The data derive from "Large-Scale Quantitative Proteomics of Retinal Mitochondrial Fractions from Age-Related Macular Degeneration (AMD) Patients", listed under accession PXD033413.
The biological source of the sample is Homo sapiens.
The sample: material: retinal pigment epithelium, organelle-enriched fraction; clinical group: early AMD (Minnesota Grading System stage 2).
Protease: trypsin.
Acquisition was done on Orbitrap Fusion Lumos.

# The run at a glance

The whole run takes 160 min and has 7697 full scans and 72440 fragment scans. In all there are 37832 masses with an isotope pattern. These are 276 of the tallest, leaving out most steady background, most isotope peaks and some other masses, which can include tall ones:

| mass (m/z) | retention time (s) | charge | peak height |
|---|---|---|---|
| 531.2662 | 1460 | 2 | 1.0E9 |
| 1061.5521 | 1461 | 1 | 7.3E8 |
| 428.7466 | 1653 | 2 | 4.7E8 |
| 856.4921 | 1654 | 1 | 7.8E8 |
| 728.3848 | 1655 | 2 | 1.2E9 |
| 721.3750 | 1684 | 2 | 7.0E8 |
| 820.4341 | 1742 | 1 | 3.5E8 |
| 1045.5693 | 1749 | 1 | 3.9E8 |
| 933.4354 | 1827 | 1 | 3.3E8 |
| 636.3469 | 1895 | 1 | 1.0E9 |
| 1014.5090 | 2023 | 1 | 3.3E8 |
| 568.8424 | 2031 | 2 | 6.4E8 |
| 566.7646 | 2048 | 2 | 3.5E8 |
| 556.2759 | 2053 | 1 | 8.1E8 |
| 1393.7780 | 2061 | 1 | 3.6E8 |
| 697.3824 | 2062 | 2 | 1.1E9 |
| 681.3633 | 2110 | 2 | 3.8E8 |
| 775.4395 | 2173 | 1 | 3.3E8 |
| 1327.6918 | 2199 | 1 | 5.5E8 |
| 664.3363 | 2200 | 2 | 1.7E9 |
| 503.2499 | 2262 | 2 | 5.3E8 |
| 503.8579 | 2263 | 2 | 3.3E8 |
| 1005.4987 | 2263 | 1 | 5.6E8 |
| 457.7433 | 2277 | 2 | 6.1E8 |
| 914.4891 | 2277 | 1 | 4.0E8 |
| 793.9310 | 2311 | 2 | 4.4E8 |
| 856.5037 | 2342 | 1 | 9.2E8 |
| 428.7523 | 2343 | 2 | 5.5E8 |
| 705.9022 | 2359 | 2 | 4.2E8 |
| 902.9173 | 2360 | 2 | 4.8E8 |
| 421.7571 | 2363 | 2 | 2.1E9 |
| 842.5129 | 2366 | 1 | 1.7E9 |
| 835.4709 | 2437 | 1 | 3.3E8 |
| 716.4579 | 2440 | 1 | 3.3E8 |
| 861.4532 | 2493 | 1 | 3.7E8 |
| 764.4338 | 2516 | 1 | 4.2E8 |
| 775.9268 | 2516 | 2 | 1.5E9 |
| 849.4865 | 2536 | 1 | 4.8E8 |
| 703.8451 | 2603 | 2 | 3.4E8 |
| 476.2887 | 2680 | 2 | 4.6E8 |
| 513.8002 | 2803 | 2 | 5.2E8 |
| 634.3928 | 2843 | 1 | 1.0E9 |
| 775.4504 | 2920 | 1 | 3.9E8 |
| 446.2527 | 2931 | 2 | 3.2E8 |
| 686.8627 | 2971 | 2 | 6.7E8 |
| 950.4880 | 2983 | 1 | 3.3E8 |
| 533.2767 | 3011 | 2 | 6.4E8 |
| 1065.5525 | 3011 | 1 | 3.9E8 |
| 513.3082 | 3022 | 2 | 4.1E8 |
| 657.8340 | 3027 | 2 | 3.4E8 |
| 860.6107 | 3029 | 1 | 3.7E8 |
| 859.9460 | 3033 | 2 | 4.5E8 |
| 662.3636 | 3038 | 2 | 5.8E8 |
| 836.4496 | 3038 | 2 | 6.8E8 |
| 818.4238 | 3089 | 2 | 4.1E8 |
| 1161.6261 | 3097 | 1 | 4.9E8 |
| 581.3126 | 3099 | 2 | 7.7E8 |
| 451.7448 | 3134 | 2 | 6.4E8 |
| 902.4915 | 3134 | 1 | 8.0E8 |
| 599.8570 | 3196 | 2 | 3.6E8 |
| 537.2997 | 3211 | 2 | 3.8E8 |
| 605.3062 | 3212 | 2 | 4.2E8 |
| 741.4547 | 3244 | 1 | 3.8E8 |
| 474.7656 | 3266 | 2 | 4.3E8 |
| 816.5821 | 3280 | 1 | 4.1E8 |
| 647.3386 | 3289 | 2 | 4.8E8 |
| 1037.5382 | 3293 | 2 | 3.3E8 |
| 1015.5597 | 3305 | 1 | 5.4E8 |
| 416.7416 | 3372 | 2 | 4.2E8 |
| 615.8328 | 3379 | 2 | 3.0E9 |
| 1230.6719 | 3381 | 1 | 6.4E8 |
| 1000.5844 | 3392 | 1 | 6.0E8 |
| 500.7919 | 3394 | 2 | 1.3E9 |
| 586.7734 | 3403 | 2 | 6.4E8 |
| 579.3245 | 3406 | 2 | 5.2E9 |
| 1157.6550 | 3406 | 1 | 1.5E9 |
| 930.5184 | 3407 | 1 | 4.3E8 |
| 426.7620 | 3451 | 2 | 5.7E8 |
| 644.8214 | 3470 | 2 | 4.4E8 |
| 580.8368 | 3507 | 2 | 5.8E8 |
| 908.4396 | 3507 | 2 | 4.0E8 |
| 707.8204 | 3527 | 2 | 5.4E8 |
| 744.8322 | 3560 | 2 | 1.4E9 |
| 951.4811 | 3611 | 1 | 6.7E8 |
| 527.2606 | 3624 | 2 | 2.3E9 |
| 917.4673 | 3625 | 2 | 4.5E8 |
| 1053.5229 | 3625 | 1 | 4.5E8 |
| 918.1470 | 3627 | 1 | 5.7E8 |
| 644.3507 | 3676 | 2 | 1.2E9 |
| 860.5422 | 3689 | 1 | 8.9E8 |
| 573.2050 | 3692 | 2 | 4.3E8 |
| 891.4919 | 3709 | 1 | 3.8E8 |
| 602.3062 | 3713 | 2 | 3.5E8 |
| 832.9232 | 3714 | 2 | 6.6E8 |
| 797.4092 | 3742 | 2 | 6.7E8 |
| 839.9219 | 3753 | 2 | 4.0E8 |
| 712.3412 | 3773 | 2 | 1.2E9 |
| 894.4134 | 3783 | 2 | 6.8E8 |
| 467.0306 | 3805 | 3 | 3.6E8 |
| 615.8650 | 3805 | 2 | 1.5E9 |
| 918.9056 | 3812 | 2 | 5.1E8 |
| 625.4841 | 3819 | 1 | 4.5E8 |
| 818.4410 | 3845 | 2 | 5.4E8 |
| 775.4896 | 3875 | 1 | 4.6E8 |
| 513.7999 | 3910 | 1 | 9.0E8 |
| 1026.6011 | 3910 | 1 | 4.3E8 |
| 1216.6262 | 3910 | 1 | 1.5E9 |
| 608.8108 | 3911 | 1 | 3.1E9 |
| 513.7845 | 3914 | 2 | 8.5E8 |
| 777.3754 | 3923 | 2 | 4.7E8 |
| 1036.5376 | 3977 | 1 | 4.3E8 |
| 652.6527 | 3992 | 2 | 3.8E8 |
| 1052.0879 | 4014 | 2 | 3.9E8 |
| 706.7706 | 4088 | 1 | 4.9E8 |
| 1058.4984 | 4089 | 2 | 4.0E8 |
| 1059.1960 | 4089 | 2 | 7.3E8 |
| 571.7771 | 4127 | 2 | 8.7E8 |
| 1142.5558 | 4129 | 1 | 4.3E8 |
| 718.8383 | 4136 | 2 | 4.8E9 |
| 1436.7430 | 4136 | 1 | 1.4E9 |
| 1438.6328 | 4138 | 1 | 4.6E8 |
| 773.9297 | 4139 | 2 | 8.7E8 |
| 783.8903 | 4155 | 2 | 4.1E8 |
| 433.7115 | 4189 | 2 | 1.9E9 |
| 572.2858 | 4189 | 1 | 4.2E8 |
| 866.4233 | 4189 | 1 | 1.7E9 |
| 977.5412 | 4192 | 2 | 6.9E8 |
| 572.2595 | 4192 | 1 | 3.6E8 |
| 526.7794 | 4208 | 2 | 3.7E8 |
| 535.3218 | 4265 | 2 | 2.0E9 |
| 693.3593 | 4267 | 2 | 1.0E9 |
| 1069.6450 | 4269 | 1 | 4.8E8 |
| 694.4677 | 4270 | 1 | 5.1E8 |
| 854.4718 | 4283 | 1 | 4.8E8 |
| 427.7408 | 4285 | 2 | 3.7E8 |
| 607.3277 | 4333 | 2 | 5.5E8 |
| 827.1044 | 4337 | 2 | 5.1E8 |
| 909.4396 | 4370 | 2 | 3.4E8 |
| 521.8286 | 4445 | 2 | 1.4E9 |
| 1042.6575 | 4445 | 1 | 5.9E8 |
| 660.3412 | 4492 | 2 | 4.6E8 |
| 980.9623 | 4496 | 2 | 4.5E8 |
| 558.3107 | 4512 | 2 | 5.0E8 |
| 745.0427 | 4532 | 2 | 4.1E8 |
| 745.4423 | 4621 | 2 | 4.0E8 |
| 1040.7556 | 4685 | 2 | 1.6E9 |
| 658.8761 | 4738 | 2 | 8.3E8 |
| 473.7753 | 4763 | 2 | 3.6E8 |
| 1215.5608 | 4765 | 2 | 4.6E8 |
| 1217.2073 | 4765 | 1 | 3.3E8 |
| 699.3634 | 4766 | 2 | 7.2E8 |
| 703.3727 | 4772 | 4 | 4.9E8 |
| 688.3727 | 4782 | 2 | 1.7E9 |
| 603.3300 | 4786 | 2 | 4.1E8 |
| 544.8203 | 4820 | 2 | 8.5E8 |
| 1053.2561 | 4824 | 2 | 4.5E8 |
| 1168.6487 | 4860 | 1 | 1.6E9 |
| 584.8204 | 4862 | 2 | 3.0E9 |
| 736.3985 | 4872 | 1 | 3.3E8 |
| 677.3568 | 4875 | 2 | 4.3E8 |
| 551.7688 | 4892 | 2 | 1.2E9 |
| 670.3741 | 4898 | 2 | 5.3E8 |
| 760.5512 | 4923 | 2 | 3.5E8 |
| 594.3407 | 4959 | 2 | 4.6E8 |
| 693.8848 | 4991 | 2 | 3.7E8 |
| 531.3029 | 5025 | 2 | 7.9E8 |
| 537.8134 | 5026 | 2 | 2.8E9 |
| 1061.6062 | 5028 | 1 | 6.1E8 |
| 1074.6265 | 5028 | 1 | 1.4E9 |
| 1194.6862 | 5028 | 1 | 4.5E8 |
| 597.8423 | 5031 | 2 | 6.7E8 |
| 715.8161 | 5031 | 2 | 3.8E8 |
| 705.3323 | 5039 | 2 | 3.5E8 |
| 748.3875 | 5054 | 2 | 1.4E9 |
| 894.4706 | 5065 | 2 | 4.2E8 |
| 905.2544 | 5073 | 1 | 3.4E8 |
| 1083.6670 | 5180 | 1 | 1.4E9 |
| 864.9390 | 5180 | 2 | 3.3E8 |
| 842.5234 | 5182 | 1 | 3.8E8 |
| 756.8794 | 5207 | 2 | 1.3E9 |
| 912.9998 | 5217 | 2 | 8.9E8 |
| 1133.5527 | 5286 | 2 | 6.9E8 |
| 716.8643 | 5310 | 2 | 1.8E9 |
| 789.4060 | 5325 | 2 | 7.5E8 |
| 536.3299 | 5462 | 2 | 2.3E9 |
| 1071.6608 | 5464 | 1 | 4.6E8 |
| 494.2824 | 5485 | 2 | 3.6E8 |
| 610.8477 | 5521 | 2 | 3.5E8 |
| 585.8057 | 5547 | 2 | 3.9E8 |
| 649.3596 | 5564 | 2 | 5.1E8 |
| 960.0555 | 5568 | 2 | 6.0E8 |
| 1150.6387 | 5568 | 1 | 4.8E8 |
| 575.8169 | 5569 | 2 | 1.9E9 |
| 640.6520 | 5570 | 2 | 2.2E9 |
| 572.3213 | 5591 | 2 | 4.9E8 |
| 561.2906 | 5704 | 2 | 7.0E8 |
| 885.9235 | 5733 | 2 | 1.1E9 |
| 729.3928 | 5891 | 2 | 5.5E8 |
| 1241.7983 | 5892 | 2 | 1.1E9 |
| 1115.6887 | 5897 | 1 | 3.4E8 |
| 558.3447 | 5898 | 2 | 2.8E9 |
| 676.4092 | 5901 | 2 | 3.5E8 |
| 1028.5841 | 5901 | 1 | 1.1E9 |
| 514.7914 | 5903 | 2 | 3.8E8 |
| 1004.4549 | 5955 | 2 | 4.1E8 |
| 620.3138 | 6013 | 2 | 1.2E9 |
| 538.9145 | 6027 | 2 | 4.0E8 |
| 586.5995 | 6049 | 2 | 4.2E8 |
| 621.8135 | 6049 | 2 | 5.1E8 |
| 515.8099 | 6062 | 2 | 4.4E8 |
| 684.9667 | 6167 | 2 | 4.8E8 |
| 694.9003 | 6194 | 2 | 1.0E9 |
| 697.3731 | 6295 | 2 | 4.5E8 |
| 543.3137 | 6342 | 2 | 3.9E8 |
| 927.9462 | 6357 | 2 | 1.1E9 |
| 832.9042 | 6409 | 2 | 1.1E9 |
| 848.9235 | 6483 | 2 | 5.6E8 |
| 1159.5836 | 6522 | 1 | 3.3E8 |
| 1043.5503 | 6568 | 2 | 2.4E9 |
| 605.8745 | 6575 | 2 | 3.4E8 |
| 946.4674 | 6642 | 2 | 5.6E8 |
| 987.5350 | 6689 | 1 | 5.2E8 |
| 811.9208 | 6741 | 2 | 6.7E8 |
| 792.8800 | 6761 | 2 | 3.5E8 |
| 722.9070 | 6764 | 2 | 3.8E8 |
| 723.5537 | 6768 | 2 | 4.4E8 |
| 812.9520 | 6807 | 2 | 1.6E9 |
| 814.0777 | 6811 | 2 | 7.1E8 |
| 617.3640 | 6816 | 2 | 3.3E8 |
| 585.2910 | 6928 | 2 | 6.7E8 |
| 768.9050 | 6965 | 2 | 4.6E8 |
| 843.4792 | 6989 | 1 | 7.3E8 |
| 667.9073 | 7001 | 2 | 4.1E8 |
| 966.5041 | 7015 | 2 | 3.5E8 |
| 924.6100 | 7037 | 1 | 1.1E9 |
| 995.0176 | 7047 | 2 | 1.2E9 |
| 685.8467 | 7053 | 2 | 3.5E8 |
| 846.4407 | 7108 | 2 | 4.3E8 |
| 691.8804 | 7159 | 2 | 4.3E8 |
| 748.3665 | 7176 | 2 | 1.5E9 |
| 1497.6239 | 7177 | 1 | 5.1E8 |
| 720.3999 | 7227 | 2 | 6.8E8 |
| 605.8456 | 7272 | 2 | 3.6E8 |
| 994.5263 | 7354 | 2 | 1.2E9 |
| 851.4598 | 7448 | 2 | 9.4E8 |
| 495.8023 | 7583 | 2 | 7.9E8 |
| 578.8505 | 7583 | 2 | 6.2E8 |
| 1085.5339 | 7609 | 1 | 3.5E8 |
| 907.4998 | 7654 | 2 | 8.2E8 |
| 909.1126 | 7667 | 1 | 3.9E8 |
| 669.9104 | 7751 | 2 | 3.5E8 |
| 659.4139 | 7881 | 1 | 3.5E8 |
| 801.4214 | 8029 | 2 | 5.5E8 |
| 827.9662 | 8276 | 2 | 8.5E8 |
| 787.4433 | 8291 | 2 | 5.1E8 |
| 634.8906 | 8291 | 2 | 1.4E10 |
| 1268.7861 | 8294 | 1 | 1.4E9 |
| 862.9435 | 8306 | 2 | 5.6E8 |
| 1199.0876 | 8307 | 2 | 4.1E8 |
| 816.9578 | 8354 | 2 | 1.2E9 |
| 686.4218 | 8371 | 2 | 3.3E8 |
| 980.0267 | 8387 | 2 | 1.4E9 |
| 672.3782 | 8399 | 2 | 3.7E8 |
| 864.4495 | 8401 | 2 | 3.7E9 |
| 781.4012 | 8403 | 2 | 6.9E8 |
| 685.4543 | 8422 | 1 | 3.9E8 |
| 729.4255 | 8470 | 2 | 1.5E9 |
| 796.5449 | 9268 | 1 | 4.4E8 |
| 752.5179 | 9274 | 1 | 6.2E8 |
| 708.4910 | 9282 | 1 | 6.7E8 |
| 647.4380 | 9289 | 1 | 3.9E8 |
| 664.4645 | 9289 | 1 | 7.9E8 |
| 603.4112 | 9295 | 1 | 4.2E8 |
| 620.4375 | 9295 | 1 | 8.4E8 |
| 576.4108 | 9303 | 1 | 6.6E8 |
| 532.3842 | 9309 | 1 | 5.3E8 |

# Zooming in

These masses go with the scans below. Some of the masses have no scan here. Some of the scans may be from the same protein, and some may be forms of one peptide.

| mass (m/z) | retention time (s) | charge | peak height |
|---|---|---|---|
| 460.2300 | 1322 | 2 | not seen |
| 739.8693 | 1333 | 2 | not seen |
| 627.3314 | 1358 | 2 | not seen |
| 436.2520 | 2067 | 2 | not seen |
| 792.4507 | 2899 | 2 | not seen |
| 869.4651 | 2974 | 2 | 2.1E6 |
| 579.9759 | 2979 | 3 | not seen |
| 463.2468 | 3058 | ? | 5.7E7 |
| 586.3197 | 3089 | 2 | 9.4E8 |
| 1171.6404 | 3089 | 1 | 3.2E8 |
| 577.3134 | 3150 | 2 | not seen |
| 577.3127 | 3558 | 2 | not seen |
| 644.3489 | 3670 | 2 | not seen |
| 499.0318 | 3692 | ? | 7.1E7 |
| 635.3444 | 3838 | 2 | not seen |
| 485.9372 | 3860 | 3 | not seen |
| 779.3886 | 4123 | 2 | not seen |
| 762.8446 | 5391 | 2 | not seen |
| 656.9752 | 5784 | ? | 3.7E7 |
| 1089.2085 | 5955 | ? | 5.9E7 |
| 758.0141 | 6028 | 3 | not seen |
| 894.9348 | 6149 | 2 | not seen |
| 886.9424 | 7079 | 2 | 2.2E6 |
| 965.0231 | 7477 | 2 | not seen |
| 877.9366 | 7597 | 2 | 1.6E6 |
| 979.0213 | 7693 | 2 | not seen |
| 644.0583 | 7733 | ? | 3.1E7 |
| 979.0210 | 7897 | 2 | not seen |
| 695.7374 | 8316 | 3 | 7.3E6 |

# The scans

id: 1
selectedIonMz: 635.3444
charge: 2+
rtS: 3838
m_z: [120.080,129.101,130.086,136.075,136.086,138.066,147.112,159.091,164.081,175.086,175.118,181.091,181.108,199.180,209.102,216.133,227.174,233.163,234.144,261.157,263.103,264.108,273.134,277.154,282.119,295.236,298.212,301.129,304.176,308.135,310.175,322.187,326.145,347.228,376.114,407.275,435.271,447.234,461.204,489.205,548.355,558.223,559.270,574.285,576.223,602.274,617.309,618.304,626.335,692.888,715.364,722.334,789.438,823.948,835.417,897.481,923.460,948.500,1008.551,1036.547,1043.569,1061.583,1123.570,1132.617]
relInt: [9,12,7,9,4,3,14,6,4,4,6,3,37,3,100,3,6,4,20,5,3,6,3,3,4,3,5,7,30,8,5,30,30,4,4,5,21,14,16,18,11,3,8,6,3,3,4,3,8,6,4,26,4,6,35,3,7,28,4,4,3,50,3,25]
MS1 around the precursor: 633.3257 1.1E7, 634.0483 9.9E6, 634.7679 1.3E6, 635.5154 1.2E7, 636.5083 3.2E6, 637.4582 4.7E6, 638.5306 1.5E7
Peaks accounted for: 147.112 y1, 234.144 y2, 347.228 y3, 559.270 y5, 722.334 y6, 835.417 y7, 948.500 y8, 1061.583 y9, 1132.617 y10, 209.102 b2, 322.187 b3, 435.271 b4, 548.355 b5, 923.460 b8, 1036.547 b9, 1123.570 b10, 129.101 y1-H2O, 130.086 y1-NH3, 216.133 y2-H2O, 1043.569 y9-H2O, 304.176 b3-H2O, 181.108 a2, 407.275 a4, 1008.551 a9, 626.335 p-H2O++, 199.180 internal LI-CO, 227.174 internal LI, 277.154 internal IY, 298.212 internal ALI, 376.114 internal YD(-h2o)D, 136.075 Imm-Y
Candidates, best first:
1. HALIIYD(-h2o)DLSK (45%)
2. HALIIYDD(-h2o)LSK (45%)
The doubt is over which residue is modified.

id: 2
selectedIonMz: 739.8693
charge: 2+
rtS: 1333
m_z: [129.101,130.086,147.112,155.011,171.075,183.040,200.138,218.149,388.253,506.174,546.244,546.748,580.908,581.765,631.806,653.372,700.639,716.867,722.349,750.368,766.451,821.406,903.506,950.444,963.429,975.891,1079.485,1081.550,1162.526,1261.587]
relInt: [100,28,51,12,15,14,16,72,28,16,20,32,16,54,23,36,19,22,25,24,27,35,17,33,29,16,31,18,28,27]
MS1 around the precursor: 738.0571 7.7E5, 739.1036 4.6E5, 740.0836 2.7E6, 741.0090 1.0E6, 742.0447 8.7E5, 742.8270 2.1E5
Peaks accounted for: 147.112 y1, 218.149 y2, 388.253 y4, 653.372 y6, 766.451 y7, 903.506 y8, 963.429 b9, 546.244 b10++, 1162.526 b11, 581.765 b11++, 1261.587 b12, 129.101 y1-H2O, 130.086 y1-NH3, 200.138 y2-H2O
Candidates, best first:
1. (fo)-GSNTTSHLHQAVAK (35%)
2. GSNTTS(fo)HLHQAVAK (20%)
3. GS(fo)NTTSHLHQAVAK (15%)
4. GSNT(fo)TSHLHQAVAK (10%)
The doubt is over which residue is modified.

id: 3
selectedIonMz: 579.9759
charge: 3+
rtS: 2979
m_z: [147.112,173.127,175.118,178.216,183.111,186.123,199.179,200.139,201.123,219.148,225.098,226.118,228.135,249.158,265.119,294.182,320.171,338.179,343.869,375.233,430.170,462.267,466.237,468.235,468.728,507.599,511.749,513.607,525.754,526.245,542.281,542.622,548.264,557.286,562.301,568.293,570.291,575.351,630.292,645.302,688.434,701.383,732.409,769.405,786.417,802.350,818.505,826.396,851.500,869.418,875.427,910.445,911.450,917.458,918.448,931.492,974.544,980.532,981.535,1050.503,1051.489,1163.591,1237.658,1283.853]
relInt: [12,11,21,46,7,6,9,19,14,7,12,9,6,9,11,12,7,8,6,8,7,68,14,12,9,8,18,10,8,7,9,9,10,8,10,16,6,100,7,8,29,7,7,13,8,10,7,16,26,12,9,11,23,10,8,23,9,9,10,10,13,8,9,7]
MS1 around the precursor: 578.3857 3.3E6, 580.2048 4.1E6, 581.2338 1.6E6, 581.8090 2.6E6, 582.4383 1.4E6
Peaks accounted for: 175.118 y1, 375.233 y3, 462.267 y4, 575.351 y5, 688.434 y6, 851.500 y7, 980.532 y8, 1237.658 y10, 769.405 y12++, 542.281 y13+++, 201.123 b2, 338.179 b3, 630.292 b5, 1050.503 b8, 525.754 b8++, 1163.591 b9, 183.111 b2-H2O, 320.171 b3-H2O, 869.418 b7-H2O, 173.127 a2, 225.098 internal SH, 430.170 internal HYE, 981.535 y8 M+1
Candidates, best first:
1. ISHYEKEYILSSLR (99%)

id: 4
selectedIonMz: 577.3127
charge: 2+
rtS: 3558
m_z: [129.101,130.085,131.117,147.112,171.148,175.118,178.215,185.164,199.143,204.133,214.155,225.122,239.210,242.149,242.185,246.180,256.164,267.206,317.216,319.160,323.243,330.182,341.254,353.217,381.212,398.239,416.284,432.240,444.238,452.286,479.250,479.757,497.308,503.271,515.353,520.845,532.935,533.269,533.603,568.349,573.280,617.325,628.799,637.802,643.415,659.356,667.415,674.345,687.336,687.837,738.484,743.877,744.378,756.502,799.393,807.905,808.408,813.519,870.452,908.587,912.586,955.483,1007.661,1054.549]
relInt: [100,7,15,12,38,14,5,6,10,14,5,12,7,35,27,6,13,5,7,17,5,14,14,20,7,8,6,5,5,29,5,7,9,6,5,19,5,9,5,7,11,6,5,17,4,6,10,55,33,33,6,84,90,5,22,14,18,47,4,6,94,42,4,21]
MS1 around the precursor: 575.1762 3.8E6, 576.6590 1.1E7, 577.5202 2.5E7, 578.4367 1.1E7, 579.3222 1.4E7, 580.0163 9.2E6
Peaks accounted for: 147.112 y1, 204.133 y2, 319.160 y3, 432.240 y4, 617.325 y6, 674.345 y7, 955.483 y10, 1054.549 y11, 199.143 b2, 129.101 y1-H2O, 130.085 y1-NH3, 171.148 a2
Candidates, best first:
1. VVD(-h2o)ALGNAIDGK (85%)

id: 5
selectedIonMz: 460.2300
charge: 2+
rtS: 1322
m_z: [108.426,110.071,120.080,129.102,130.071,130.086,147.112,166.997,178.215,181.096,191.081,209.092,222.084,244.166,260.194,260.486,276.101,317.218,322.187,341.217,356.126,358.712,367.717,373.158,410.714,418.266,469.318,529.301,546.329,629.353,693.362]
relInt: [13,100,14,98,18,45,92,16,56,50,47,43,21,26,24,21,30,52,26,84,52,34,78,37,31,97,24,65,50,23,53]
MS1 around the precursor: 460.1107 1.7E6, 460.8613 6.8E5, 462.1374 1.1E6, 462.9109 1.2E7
Peaks accounted for: 147.112 y1, 260.194 y2, 317.218 y3, 418.266 y4, 546.329 y5, 693.362 y6, 129.102 y1-H2O, 130.086 y1-NH3, 529.301 y5-NH3, 209.092 b2-H2O, 356.126 b3-H2O, 276.101 internal M(ox)Q
Candidates, best first:
1. EPM(ox)QTGIK (99%)

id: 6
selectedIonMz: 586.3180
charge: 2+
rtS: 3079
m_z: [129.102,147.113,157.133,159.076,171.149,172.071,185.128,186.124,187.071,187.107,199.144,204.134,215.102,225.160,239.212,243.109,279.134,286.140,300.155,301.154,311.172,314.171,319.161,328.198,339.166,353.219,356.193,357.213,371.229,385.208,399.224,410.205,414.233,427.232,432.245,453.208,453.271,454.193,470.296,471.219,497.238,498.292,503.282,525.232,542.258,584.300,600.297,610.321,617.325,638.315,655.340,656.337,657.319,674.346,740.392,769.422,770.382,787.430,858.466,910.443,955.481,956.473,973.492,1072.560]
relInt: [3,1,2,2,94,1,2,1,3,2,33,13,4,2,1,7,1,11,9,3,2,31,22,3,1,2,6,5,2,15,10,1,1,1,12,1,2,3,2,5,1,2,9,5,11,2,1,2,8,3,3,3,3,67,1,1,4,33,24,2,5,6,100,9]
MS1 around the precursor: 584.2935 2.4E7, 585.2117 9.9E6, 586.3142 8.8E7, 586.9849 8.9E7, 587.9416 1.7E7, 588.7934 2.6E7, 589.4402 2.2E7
Compared with scan 4, this peptide measures about 18.01 Da heavier. The peaks in common include scan 4's b2, y1, y2, y3, y4, y6 and y7. Shifted by that mass: that scan's y10 to 973.492, y11 to 1072.560.
Peaks accounted for: 147.113 y1, 204.134 y2, 319.161 y3, 432.245 y4, 503.282 y5, 617.325 y6, 674.346 y7, 787.430 y8, 858.466 y9, 973.492 y10, 1072.560 y11, 199.144 b2, 314.171 b3, 385.208 b4, 498.292 b5, 740.392 b8, 129.102 y1-H2O, 186.124 y2-H2O, 187.107 y2-NH3, 301.154 y3-H2O, 414.233 y4-H2O, 600.297 y6-NH3, 656.337 y7-H2O, 657.319 y7-NH3, 769.422 y8-H2O, 955.481 y10-H2O, 956.473 y10-NH3, 171.149 a2, 357.213 a4, 470.296 a5, 157.133 internal AL-CO, 159.076 internal DA-CO, 172.071 internal GN, 185.128 internal AL, 187.071 internal DA, 215.102 internal VD, 243.109 internal GNA, 286.140 internal VDA, 300.155 internal DAL, 356.193 internal ALGN, 399.224 internal VDAL
Candidates, best first:
1. VVDALGNAIDGK (99%)

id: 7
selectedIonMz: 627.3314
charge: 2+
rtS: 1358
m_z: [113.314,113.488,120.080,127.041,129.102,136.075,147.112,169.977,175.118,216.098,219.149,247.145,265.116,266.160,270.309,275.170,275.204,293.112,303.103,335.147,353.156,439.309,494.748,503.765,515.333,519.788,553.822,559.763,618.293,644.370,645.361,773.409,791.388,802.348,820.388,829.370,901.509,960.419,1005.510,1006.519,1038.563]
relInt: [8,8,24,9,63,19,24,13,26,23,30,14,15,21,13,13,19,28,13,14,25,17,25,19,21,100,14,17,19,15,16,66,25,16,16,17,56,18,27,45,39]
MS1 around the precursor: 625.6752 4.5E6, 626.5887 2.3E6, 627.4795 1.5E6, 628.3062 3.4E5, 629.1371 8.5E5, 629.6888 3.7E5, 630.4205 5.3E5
Peaks accounted for: 175.118 y1, 515.333 y5, 644.370 y6, 773.409 y7, 901.509 y8, 1038.563 y9, 519.788 y9++, 216.098 b2, 353.156 b3, 335.147 b3-H2O
Candidates, best first:
1. SQHKEELGAVR (99%)

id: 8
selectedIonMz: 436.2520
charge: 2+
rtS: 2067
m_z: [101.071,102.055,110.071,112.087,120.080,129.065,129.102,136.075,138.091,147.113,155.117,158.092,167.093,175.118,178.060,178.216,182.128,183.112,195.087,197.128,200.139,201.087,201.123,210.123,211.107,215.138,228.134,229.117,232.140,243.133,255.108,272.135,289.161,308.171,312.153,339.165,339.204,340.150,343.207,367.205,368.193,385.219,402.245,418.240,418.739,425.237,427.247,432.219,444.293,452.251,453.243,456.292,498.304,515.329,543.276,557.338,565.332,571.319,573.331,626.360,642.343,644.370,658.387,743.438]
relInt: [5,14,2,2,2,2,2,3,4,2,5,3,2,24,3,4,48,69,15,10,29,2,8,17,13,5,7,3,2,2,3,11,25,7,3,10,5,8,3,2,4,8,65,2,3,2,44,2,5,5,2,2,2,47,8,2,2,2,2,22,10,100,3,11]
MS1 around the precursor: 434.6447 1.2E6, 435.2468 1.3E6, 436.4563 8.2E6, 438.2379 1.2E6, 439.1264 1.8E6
Peaks accounted for: -
Candidates, best first: unknown

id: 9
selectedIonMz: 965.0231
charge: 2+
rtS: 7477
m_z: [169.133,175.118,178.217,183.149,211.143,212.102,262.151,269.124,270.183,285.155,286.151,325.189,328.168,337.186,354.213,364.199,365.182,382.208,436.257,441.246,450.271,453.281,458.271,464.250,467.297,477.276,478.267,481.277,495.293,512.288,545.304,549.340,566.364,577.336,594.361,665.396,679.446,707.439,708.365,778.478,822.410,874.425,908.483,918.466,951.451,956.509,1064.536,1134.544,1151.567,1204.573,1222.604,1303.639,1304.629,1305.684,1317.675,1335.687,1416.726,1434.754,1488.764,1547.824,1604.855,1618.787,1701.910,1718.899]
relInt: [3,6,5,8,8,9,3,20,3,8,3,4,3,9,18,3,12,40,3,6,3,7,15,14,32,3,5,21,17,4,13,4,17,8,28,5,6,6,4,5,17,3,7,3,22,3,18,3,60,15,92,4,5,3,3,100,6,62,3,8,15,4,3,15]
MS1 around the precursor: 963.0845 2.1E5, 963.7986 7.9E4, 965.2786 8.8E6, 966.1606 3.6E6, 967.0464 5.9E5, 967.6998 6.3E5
Peaks accounted for: 175.118 y1, 262.151 y2, 458.271 y4, 545.304 y5, 708.365 y6, 822.410 y7, 951.451 y8, 1064.536 y9, 1151.567 y10, 1222.604 y11, 1335.687 y12, 1434.754 y13, 1547.824 y14, 1604.855 y15, 1718.899 y16, 908.483 y17++, 211.143 b2, 325.189 b3, 382.208 b4, 495.293 b5, 594.361 b6, 707.439 b7, 778.478 b8, 441.246 y4-NH3, 1134.544 y10-NH3, 1317.675 y12-H2O, 364.199 b4-H2O, 365.182 b4-NH3, 477.276 b5-H2O, 478.267 b5-NH3, 577.336 b6-NH3, 183.149 a2, 354.213 a4, 467.297 a5, 566.364 a6, 679.446 a7, 956.509 p-NH3++, 212.102 internal PN, 269.124 internal PNG, 270.183 internal GLV, 285.155 internal NGL, 481.277 internal PNGLV
Candidates, best first:
1. LPNGLVIASLENYSPVSR (99%)
Probable co-eluting peptide: IPVMALVGNDAGWTQISR, 2+, precursor 964.51. Ions: 512.288 b5, 1204.573 y11, 1303.639 y12, 1416.726 y13, 1618.787 y15

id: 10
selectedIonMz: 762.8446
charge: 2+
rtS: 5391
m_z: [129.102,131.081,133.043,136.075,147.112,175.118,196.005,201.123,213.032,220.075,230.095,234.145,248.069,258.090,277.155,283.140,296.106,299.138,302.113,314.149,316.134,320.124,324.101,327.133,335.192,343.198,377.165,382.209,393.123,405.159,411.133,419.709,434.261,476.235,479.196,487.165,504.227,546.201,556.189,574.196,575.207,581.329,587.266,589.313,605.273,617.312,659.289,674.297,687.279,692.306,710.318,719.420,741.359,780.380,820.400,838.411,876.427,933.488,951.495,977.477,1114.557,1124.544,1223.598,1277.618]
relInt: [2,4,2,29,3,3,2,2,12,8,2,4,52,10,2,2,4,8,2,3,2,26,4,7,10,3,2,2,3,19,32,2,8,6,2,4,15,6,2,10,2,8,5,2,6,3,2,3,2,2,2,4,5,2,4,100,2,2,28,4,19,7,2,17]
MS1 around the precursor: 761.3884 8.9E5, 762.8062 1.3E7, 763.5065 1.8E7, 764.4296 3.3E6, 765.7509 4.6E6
Peaks accounted for: 147.112 y1, 234.145 y2, 335.192 y3, 434.261 y4, 581.329 y5, 741.359 y6, 838.411 y7, 419.709 y7++, 951.495 y8, 1114.557 y9, 1277.618 y10, 248.069 b2, 411.133 b3, 574.196 b4, 687.279 b5, 129.102 y1-H2O, 820.400 y7-H2O, 933.488 y8-H2O, 710.318 y11-H2O++, 393.123 b3-H2O, 556.189 b4-H2O, 220.075 a2, 546.201 a4, 659.289 a5, 201.123 internal VT, 230.095 internal PC(cam)-CO, 258.090 internal PC(cam), 277.155 internal YL, 296.106 internal C(cam)Y-CO, 299.138 internal YY-CO, 324.101 internal C(cam)Y, 327.133 internal YY, 405.159 internal PC(cam)F, 487.165 internal C(cam)YY, 504.227 internal PC(cam)FV, 605.273 internal PC(cam)FVT, 692.306 internal PC(cam)FVTS, 133.043 Imm-C(cam), 136.075 Imm-Y
Candidates, best first:
1. SC(cam)YYLPC(cam)FVTSK (99%)

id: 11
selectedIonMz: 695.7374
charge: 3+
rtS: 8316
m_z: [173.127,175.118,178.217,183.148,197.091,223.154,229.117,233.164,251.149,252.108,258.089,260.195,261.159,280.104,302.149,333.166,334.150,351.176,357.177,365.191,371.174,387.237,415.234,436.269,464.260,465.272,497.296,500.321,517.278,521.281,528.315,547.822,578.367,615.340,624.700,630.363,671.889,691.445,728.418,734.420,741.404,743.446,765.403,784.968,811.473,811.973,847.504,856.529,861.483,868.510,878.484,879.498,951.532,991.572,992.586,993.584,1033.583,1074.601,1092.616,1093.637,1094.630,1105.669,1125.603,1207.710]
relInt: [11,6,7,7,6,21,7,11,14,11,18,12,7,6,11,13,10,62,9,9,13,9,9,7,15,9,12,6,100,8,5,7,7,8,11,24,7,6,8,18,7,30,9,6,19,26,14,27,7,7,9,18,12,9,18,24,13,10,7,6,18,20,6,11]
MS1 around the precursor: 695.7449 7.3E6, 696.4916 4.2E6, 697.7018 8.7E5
Peaks accounted for: 260.195 y2, 517.278 y4, 630.363 y5, 743.446 y6, 856.529 y7, 993.584 y8, 497.296 y8++, 1094.630 y9, 547.822 y9++, 1207.710 y10, 811.473 y14++, 624.700 y16+++, 351.176 b3, 464.260 b4, 521.281 b5, 765.403 b7, 878.484 b8, 991.572 b9, 1092.616 b10, 615.340 b11++, 671.889 b12++, 728.418 b13++, 784.968 b14++, 197.091 b2-NH3, 333.166 b3-H2O, 334.150 b3-NH3, 1074.601 b10-H2O, 223.154 internal HI-CO, 233.164 internal FL-CO, 251.149 internal HI, 252.108 internal NH, 258.089 internal PC(cam), 261.159 internal FL, 302.149 internal GPF, 365.191 internal NHI, 371.174 internal LPC(cam), 415.234 internal IGPF, 811.973 y14++ M+1
Candidates, best first:
1. VNHIGPFLLTHLLLPC(cam)LK (99%)
Probable co-eluting peptide: LDQWLTTMLLR, 2+, precursor 695.38. Ions: 175.118 y1, 229.117 b2, 357.177 b3, 734.420 y6, 847.504 y7, 1033.583 y8

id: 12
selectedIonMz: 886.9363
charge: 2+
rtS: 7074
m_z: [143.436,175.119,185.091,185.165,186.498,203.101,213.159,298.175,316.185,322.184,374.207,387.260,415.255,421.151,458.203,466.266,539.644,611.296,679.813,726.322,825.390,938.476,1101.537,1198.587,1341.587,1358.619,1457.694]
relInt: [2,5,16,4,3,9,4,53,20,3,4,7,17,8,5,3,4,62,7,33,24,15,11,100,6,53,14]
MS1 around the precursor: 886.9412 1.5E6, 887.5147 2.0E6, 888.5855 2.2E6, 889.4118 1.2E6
Peaks accounted for: 175.119 y1, 322.184 y2, 611.296 y5, 726.322 y6, 825.390 y7, 938.476 y8, 1101.537 y9, 1198.587 y10, 1358.619 y11, 679.813 y11++, 1457.694 y12, 203.101 b2, 316.185 b3, 415.255 b4, 1341.587 y11-NH3, 185.091 b2-H2O, 298.175 b3-H2O, 387.260 a4, 185.165 internal LV-CO, 213.159 internal LV, 374.207 internal PYL, 421.151 internal C(cam)PY
Candidates, best first:
1. TTLVC(cam)PYLVDTGMFR (99%)

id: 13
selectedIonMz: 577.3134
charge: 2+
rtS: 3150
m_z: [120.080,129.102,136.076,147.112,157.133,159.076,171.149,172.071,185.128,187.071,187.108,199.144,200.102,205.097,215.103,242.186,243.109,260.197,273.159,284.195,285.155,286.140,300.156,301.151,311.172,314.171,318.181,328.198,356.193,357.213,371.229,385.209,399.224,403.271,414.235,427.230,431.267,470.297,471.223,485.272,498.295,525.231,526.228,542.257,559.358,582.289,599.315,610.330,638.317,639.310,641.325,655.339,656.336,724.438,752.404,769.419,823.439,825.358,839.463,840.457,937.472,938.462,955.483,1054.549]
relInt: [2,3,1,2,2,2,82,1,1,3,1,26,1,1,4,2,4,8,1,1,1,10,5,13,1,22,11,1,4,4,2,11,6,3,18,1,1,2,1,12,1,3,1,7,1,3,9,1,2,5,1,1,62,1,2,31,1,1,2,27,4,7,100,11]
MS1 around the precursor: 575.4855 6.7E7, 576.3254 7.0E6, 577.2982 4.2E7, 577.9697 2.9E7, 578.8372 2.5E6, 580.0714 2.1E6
The same precursor as scan 4, but 7 min earlier. A modification may sit on another residue here, which would move the fragments between the two sites. Recurring here: that scan's b2, y1, y10 and y11.
Peaks accounted for: 147.112 y1, 301.151 y3, 414.235 y4, 485.272 y5, 599.315 y6, 656.336 y7, 769.419 y8, 840.457 y9, 955.483 y10, 1054.549 y11, 199.144 b2, 314.171 b3, 385.209 b4, 498.295 b5, 129.102 y1-H2O, 187.108 y2-NH3, 582.289 y6-NH3, 639.310 y7-NH3, 937.472 y10-H2O, 938.462 y10-NH3, 171.149 a2, 357.213 a4, 470.297 a5, 157.133 internal AL-CO, 159.076 internal DA-CO, 172.071 internal GN, 185.128 internal AL, 187.071 internal DA, 215.103 internal VD, 243.109 internal GNA, 285.155 internal LGN, 286.140 internal VDA, 300.156 internal DAL, 356.193 internal ALGN, 399.224 internal VDAL
Candidates, best first:
1. VVDALGNAID(-h2o)GK (90%)

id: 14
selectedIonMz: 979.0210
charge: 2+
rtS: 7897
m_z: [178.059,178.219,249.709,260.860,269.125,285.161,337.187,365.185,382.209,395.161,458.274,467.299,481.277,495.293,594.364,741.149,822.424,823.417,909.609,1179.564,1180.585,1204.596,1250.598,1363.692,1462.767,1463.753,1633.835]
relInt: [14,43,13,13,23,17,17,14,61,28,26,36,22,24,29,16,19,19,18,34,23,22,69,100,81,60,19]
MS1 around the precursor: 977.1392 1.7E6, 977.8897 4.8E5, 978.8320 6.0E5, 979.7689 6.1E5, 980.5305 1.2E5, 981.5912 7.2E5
Peaks accounted for: 458.274 y4, 822.424 y7, 1179.564 y10, 1250.598 y11, 1363.692 y12, 1462.767 y13, 382.209 b4, 495.293 b5, 594.364 b6, 365.185 b4-NH3, 467.299 a5, 269.125 internal PNG, 481.277 internal PNGLV
Candidates, best first:
1. LPNGLVIAS(fo)LENYSPVSR (35%)

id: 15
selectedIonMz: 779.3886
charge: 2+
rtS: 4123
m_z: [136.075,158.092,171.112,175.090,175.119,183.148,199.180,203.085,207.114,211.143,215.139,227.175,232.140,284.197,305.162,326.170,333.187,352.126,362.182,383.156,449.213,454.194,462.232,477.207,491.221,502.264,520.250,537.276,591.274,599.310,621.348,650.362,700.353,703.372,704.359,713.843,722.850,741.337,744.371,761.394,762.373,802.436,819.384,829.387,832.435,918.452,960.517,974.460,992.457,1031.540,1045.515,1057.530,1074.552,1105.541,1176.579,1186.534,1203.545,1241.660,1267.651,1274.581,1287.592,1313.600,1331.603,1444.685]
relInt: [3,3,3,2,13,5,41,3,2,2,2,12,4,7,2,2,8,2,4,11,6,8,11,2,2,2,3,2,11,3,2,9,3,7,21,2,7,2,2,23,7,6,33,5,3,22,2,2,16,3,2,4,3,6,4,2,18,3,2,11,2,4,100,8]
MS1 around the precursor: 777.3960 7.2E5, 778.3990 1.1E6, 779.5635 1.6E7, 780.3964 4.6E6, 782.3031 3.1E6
Peaks accounted for: 175.119 y1, 232.140 y2, 333.187 y3, 462.232 y4, 591.274 y5, 704.359 y6, 819.384 y7, 918.452 y8, 1203.545 y11, 1274.581 y12, 1331.603 y13, 1444.685 y14, 722.850 y14++, 227.175 b2, 284.197 b3, 158.092 y1-NH3, 1313.600 y13-H2O, 713.843 y14-H2O++, 199.180 a2, 171.112 internal LG
Candidates, best first:
1. ILGAD(-h2o)TSVDLEETGR (55%)
2. ILGADT(-h2o)SVDLEETGR (20%)
3. ILGADTS(-h2o)VDLEETGR (15%)
The doubt is over which residue is modified.

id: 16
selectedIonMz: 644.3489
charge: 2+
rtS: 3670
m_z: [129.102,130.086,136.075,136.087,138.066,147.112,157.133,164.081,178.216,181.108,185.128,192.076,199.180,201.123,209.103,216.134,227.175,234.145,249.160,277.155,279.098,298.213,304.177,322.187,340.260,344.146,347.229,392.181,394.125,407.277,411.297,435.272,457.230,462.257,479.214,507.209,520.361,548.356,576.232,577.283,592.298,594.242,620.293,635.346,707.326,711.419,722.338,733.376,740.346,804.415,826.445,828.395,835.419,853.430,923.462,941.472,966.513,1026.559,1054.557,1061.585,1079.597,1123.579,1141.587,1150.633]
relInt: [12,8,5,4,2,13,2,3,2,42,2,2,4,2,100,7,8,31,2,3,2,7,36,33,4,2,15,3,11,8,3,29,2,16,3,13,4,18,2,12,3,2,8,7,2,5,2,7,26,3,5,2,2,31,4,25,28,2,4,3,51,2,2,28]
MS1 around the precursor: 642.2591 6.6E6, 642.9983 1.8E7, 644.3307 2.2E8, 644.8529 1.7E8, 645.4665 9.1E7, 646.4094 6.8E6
Peaks accounted for: 147.112 y1, 234.145 y2, 347.229 y3, 462.257 y4, 577.283 y5, 740.346 y6, 853.430 y7, 966.513 y8, 1079.597 y9, 1150.633 y10, 209.103 b2, 322.187 b3, 435.272 b4, 548.356 b5, 711.419 b6, 826.445 b7, 941.472 b8, 1054.557 b9, 1141.587 b10, 129.102 y1-H2O, 130.086 y1-NH3, 216.134 y2-H2O, 722.338 y6-H2O, 835.419 y7-H2O, 1061.585 y9-H2O, 304.177 b3-H2O, 923.462 b8-H2O, 1123.579 b10-H2O, 181.108 a2, 407.277 a4, 520.361 a5, 1026.559 a9, 635.346 p-H2O++, 157.133 internal AL-CO, 185.128 internal AL, 199.180 internal LI-CO, 201.123 internal LS, 227.175 internal LI, 249.160 internal IY-CO, 277.155 internal IY, 279.098 internal YD, 298.213 internal ALI, 340.260 internal LII, 344.146 internal DDL, 392.181 internal IYD, 394.125 internal YDD, 411.297 internal ALII, 507.209 internal IYDD, 136.075 Imm-Y
Candidates, best first:
1. HALIIYDDLSK (99%)

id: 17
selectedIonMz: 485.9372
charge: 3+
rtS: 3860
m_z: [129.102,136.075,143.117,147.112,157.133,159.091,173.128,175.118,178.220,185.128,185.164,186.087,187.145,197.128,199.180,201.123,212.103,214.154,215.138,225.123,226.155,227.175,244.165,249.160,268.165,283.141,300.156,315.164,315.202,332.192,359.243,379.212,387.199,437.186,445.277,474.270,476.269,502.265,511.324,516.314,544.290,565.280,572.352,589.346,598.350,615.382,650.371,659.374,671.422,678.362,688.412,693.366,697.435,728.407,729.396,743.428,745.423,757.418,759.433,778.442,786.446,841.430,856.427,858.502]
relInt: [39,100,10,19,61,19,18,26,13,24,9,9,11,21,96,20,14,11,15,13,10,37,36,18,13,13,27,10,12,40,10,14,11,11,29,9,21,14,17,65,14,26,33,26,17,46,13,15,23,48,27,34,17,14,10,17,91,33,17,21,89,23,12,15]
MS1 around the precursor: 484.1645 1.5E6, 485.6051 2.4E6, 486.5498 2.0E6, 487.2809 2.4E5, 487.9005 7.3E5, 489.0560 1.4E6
Peaks accounted for: 147.112 y1, 332.192 y3, 445.277 y4, 516.314 y5, 615.382 y6, 778.442 y7, 565.280 b4, 283.141 b4++, 678.362 b5, 841.430 b6, 129.102 y1-H2O, 315.164 y3-NH3, 598.350 y6-NH3, 650.371 a5, 728.407 p++, 437.186 internal LYC(cam), 136.075 Imm-Y
Candidates, best first:
1. KLYC(cam)IYVAIGQK (99%)

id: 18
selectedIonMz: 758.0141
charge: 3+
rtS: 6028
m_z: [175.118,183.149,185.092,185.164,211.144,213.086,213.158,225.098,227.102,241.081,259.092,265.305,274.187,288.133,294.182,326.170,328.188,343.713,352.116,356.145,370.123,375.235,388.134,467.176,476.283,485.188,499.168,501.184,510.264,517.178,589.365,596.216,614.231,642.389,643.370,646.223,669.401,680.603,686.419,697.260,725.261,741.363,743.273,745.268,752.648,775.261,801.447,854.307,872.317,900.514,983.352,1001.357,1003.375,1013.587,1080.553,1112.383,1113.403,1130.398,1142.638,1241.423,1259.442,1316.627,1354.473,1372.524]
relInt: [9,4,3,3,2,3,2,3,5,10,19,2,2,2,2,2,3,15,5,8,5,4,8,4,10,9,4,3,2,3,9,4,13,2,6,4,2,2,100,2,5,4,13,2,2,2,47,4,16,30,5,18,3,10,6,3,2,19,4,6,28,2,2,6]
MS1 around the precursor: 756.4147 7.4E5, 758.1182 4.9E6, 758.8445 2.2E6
Peaks accounted for: 175.118 y1, 274.187 y2, 375.235 y3, 476.283 y4, 589.365 y5, 686.419 y6, 343.713 y6++, 801.447 y7, 900.514 y8, 1013.587 y9, 1142.638 y10, 227.102 b2, 356.145 b3, 485.188 b4, 614.231 b5, 743.273 b6, 872.317 b7, 1001.357 b8, 1130.398 b9, 1259.442 b10, 1372.524 b11, 467.176 b4-H2O, 596.216 b5-H2O, 725.261 b6-H2O, 854.307 b7-H2O, 983.352 b8-H2O, 1112.383 b9-H2O, 1241.423 b10-H2O, 183.149 internal PL-CO, 185.092 internal DP-CO, 185.164 internal LV-CO, 211.144 internal PL, 213.086 internal DP, 213.158 internal LV, 241.081 internal EE-H2O, 259.092 internal EE, 326.170 internal DPL, 328.188 internal LVD, 370.123 internal EEE-H2O, 388.134 internal EEE, 517.178 internal EEEE
Candidates, best first:
1. PEEEEEEEEELVDPLTTVR (99%)

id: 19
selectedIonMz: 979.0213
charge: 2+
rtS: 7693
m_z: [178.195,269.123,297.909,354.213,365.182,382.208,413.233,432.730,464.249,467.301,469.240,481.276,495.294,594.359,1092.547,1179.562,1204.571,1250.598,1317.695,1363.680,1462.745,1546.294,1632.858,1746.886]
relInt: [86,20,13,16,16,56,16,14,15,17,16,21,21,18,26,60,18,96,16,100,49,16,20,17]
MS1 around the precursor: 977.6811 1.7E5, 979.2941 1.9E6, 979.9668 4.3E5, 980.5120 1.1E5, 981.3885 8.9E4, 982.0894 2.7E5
Peaks accounted for: 1179.562 y10, 1250.598 y11, 1363.680 y12, 1462.745 y13, 1632.858 y15, 1746.886 y16, 382.208 b4, 495.294 b5, 594.359 b6, 469.240 y4-NH3, 365.182 b4-NH3, 354.213 a4, 269.123 internal PNG, 481.276 internal PNGLV
Candidates, best first:
1. LPNGLVIASLENYSPVS(fo)R (20%)
2. LPNGLVIASLENYS(fo)PVSR (15%)
The doubt is over which residue is modified.

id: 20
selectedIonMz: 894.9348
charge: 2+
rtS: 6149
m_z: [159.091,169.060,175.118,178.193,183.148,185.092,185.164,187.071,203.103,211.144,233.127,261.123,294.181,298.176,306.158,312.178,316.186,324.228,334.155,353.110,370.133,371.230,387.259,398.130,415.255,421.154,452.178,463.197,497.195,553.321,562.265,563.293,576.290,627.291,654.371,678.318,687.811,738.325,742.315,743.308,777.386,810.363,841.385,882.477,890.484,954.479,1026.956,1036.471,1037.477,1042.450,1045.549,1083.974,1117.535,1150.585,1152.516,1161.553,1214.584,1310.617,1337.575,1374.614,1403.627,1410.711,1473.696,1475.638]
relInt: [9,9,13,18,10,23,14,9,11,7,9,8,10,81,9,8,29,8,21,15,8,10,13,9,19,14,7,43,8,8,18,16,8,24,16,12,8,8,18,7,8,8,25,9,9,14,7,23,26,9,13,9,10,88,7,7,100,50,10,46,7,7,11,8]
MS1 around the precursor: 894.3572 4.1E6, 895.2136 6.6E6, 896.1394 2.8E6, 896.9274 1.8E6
Compared with scan 12, the neutral mass is about 16.00 Da heavier. Recurring here: scan 12's b2, b3, b4 and y1. Shifted by that mass: that scan's y5 to 627.291, y6 to 742.315, y7 to 841.385, y8 to 954.479, y9 to 1117.535.
Peaks accounted for: 175.118 y1, 627.291 y5, 742.315 y6, 841.385 y7, 954.479 y8, 1117.535 y9, 1214.584 y10, 1374.614 y11, 687.811 y11++, 1473.696 y12, 203.103 b2, 316.186 b3, 415.255 b4, 563.293 y5-CH4SO, 678.318 y6-CH4SO, 777.386 y7-CH4SO, 1150.585 y10-CH4SO, 1310.617 y11-CH4SO, 185.092 b2-H2O, 298.176 b3-H2O, 387.259 a4, 421.154 internal C(cam)PY
Candidates, best first:
1. TTLVC(cam)PYLVDTGM(ox)FR (99%)

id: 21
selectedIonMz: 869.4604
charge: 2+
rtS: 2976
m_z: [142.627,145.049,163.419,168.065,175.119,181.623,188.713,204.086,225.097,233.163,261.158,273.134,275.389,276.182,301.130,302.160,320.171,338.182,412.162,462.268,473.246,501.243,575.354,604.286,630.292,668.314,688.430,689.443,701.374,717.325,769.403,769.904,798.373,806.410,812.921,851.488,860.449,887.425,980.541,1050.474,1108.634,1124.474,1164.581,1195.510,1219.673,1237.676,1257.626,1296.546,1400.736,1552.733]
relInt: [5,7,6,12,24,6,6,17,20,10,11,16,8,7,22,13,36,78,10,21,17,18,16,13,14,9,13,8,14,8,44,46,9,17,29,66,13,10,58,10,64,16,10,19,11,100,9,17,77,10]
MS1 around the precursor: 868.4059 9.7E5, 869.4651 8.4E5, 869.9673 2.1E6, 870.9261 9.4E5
The same neutral mass as scan 3, in a different charge state and at about the same time. The peaks in common include that scan's y1, y4, y5, y6, y7, y8, y10 and y12++.
Peaks accounted for: 175.119 y1, 462.268 y4, 575.354 y5, 688.430 y6, 851.488 y7, 980.541 y8, 1108.634 y9, 1237.676 y10, 1400.736 y11, 769.403 y12++, 812.921 y13++, 338.182 b3, 501.243 b4, 630.292 b5, 887.425 b7, 1050.474 b8, 1219.673 y10-H2O, 320.171 b3-H2O, 473.246 a4, 860.449 p-H2O++, 225.097 internal SH, 273.134 internal HY-CO, 301.130 internal HY, 769.904 y12++ M+1
Candidates, best first:
1. ISHYEKEYILSSLR (99%)

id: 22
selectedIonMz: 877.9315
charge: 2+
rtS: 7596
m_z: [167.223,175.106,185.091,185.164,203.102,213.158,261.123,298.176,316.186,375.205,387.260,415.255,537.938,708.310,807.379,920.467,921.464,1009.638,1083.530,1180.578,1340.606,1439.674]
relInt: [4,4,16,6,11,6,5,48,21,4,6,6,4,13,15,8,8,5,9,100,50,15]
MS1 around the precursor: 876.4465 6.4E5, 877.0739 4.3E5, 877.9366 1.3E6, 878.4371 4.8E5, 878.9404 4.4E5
Against scan 12, the neutral mass is about 18.01 Da lighter. The peaks in common include that scan's b2, b3 and b4. Moved by the same mass: scan 12's y6 to 708.310, y7 to 807.379, y8 to 920.467, y9 to 1083.530, y10 to 1180.578.
Peaks accounted for: 708.310 y6, 807.379 y7, 920.467 y8, 1083.530 y9, 1180.578 y10, 1340.606 y11, 1439.674 y12, 203.102 b2, 316.186 b3, 415.255 b4, 185.091 b2-H2O, 298.176 b3-H2O, 175.106 a2, 387.260 a4, 185.164 internal LV-CO, 213.158 internal LV, 261.123 internal PY, 921.464 y8 M+1
Candidates, best first:
1. TTLVC(cam)PYLVD(-h2o)TGMFR (60%)
2. TTLVC(cam)PYLVDT(-h2o)GMFR (25%)
The doubt is over which residue is modified.

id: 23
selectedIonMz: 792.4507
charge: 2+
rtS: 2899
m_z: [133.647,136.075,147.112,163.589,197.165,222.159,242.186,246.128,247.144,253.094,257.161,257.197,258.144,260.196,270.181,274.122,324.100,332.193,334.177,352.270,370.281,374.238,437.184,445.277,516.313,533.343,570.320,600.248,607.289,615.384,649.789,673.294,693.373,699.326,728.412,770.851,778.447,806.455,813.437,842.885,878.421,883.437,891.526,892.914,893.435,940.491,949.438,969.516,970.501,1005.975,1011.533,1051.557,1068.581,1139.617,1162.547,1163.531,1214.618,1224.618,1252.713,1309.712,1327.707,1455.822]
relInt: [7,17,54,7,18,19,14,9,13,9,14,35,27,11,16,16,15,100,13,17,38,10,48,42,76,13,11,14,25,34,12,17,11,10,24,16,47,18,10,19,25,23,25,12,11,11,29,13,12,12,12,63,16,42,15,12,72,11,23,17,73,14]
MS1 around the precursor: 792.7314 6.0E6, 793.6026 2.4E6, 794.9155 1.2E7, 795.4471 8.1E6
Relative to scan 17, this peptide measures about 128.10 Da heavier. Recurring here: scan 17's y1, y3, y4, y5, y6 and y7. Moved by the same mass: scan 17's b4 to 693.373 (b5 here), b5 to 806.455 (b6 here), b6 to 969.516 (b7 here).
Peaks accounted for: 147.112 y1, 332.193 y3, 445.277 y4, 516.313 y5, 615.384 y6, 778.447 y7, 891.526 y8, 1051.557 y9, 1214.618 y10, 1327.707 y11, 1455.822 y12, 728.412 y12++, 257.197 b2, 370.281 b3, 533.343 b4, 693.373 b5, 806.455 b6, 969.516 b7, 1068.581 b8, 1139.617 b9, 570.320 b9++, 1252.713 b10, 1309.712 b11, 257.161 y2-H2O, 258.144 y2-NH3, 352.270 b3-H2O, 242.186 internal KL, 246.128 internal C(cam)I-CO, 274.122 internal C(cam)I, 324.100 internal YC(cam), 334.177 internal YVA, 437.184 internal LYC(cam), 600.248 internal YC(cam)IY, 136.075 Imm-Y
Candidates, best first:
1. KKLYC(cam)IYVAIGQK (99%)

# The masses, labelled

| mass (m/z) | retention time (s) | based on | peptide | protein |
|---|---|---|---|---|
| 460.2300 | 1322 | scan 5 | EPM(ox)QTGIK | ATP5F1A |
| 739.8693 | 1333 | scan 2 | (fo)-GSNTTSHLHQAVAK (only a guess) | UQCRC2, if the peptide is right |
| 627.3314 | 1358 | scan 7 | SQHKEELGAVR | GRIPAP1 |
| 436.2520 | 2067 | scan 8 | unassigned | - |
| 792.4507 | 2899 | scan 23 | KKLYC(cam)IYVAIGQK | ATP5F1A |
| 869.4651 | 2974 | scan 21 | ISHYEKEYILSSLR | SLC17A5 |
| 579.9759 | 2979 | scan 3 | ISHYEKEYILSSLR | SLC17A5 |
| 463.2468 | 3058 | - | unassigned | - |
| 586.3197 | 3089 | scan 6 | VVDALGNAIDGK | ATP5F1A |
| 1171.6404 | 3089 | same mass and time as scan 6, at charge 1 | VVDALGNAIDGK | ATP5F1A |
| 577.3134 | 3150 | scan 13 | VVDALGNAID(-h2o)GK | ATP5F1A |
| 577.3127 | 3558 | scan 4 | VVD(-h2o)ALGNAIDGK | ATP5F1A |
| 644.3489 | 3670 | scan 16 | HALIIYDDLSK | ATP5F1A |
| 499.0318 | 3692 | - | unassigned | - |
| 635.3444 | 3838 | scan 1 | HALIIYD(-h2o)DLSK (site uncertain) | ATP5F1A |
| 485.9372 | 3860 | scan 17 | KLYC(cam)IYVAIGQK | ATP5F1A |
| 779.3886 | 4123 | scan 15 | ILGAD(-h2o)TSVDLEETGR (site uncertain) | ATP5F1A |
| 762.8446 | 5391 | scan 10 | SC(cam)YYLPC(cam)FVTSK | TIMP3 |
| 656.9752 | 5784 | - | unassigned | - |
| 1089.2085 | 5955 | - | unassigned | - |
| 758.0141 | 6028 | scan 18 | PEEEEEEEEELVDPLTTVR | UQCRH (or a close relative) |
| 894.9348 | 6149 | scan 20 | TTLVC(cam)PYLVDTGM(ox)FR | RDH10 |
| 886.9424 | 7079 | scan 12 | TTLVC(cam)PYLVDTGMFR | RDH10 |
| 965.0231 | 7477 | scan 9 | LPNGLVIASLENYSPVSR | UQCRC2 |
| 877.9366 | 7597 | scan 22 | TTLVC(cam)PYLVD(-h2o)TGMFR (site uncertain) | RDH10 |
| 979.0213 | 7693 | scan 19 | LPNGLVIASLENYSPVS(fo)R (only a guess) | UQCRC2, if the peptide is right |
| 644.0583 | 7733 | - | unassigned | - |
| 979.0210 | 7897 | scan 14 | LPNGLVIAS(fo)LENYSPVSR (only a guess) | UQCRC2, if the peptide is right |
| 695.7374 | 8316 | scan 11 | VNHIGPFLLTHLLLPC(cam)LK | DHRS13 |

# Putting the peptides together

- Scans 1, 4, 5, 6, 13, 15, 16, 17 and 23: 6 peptides of ATP synthase F(1) complex subunit alpha, mitochondrial (ATP5F1A, P25705). These scans cover residues 59-73, 150-161, 187-194, 240-252 and 306-316 of its 553 residues.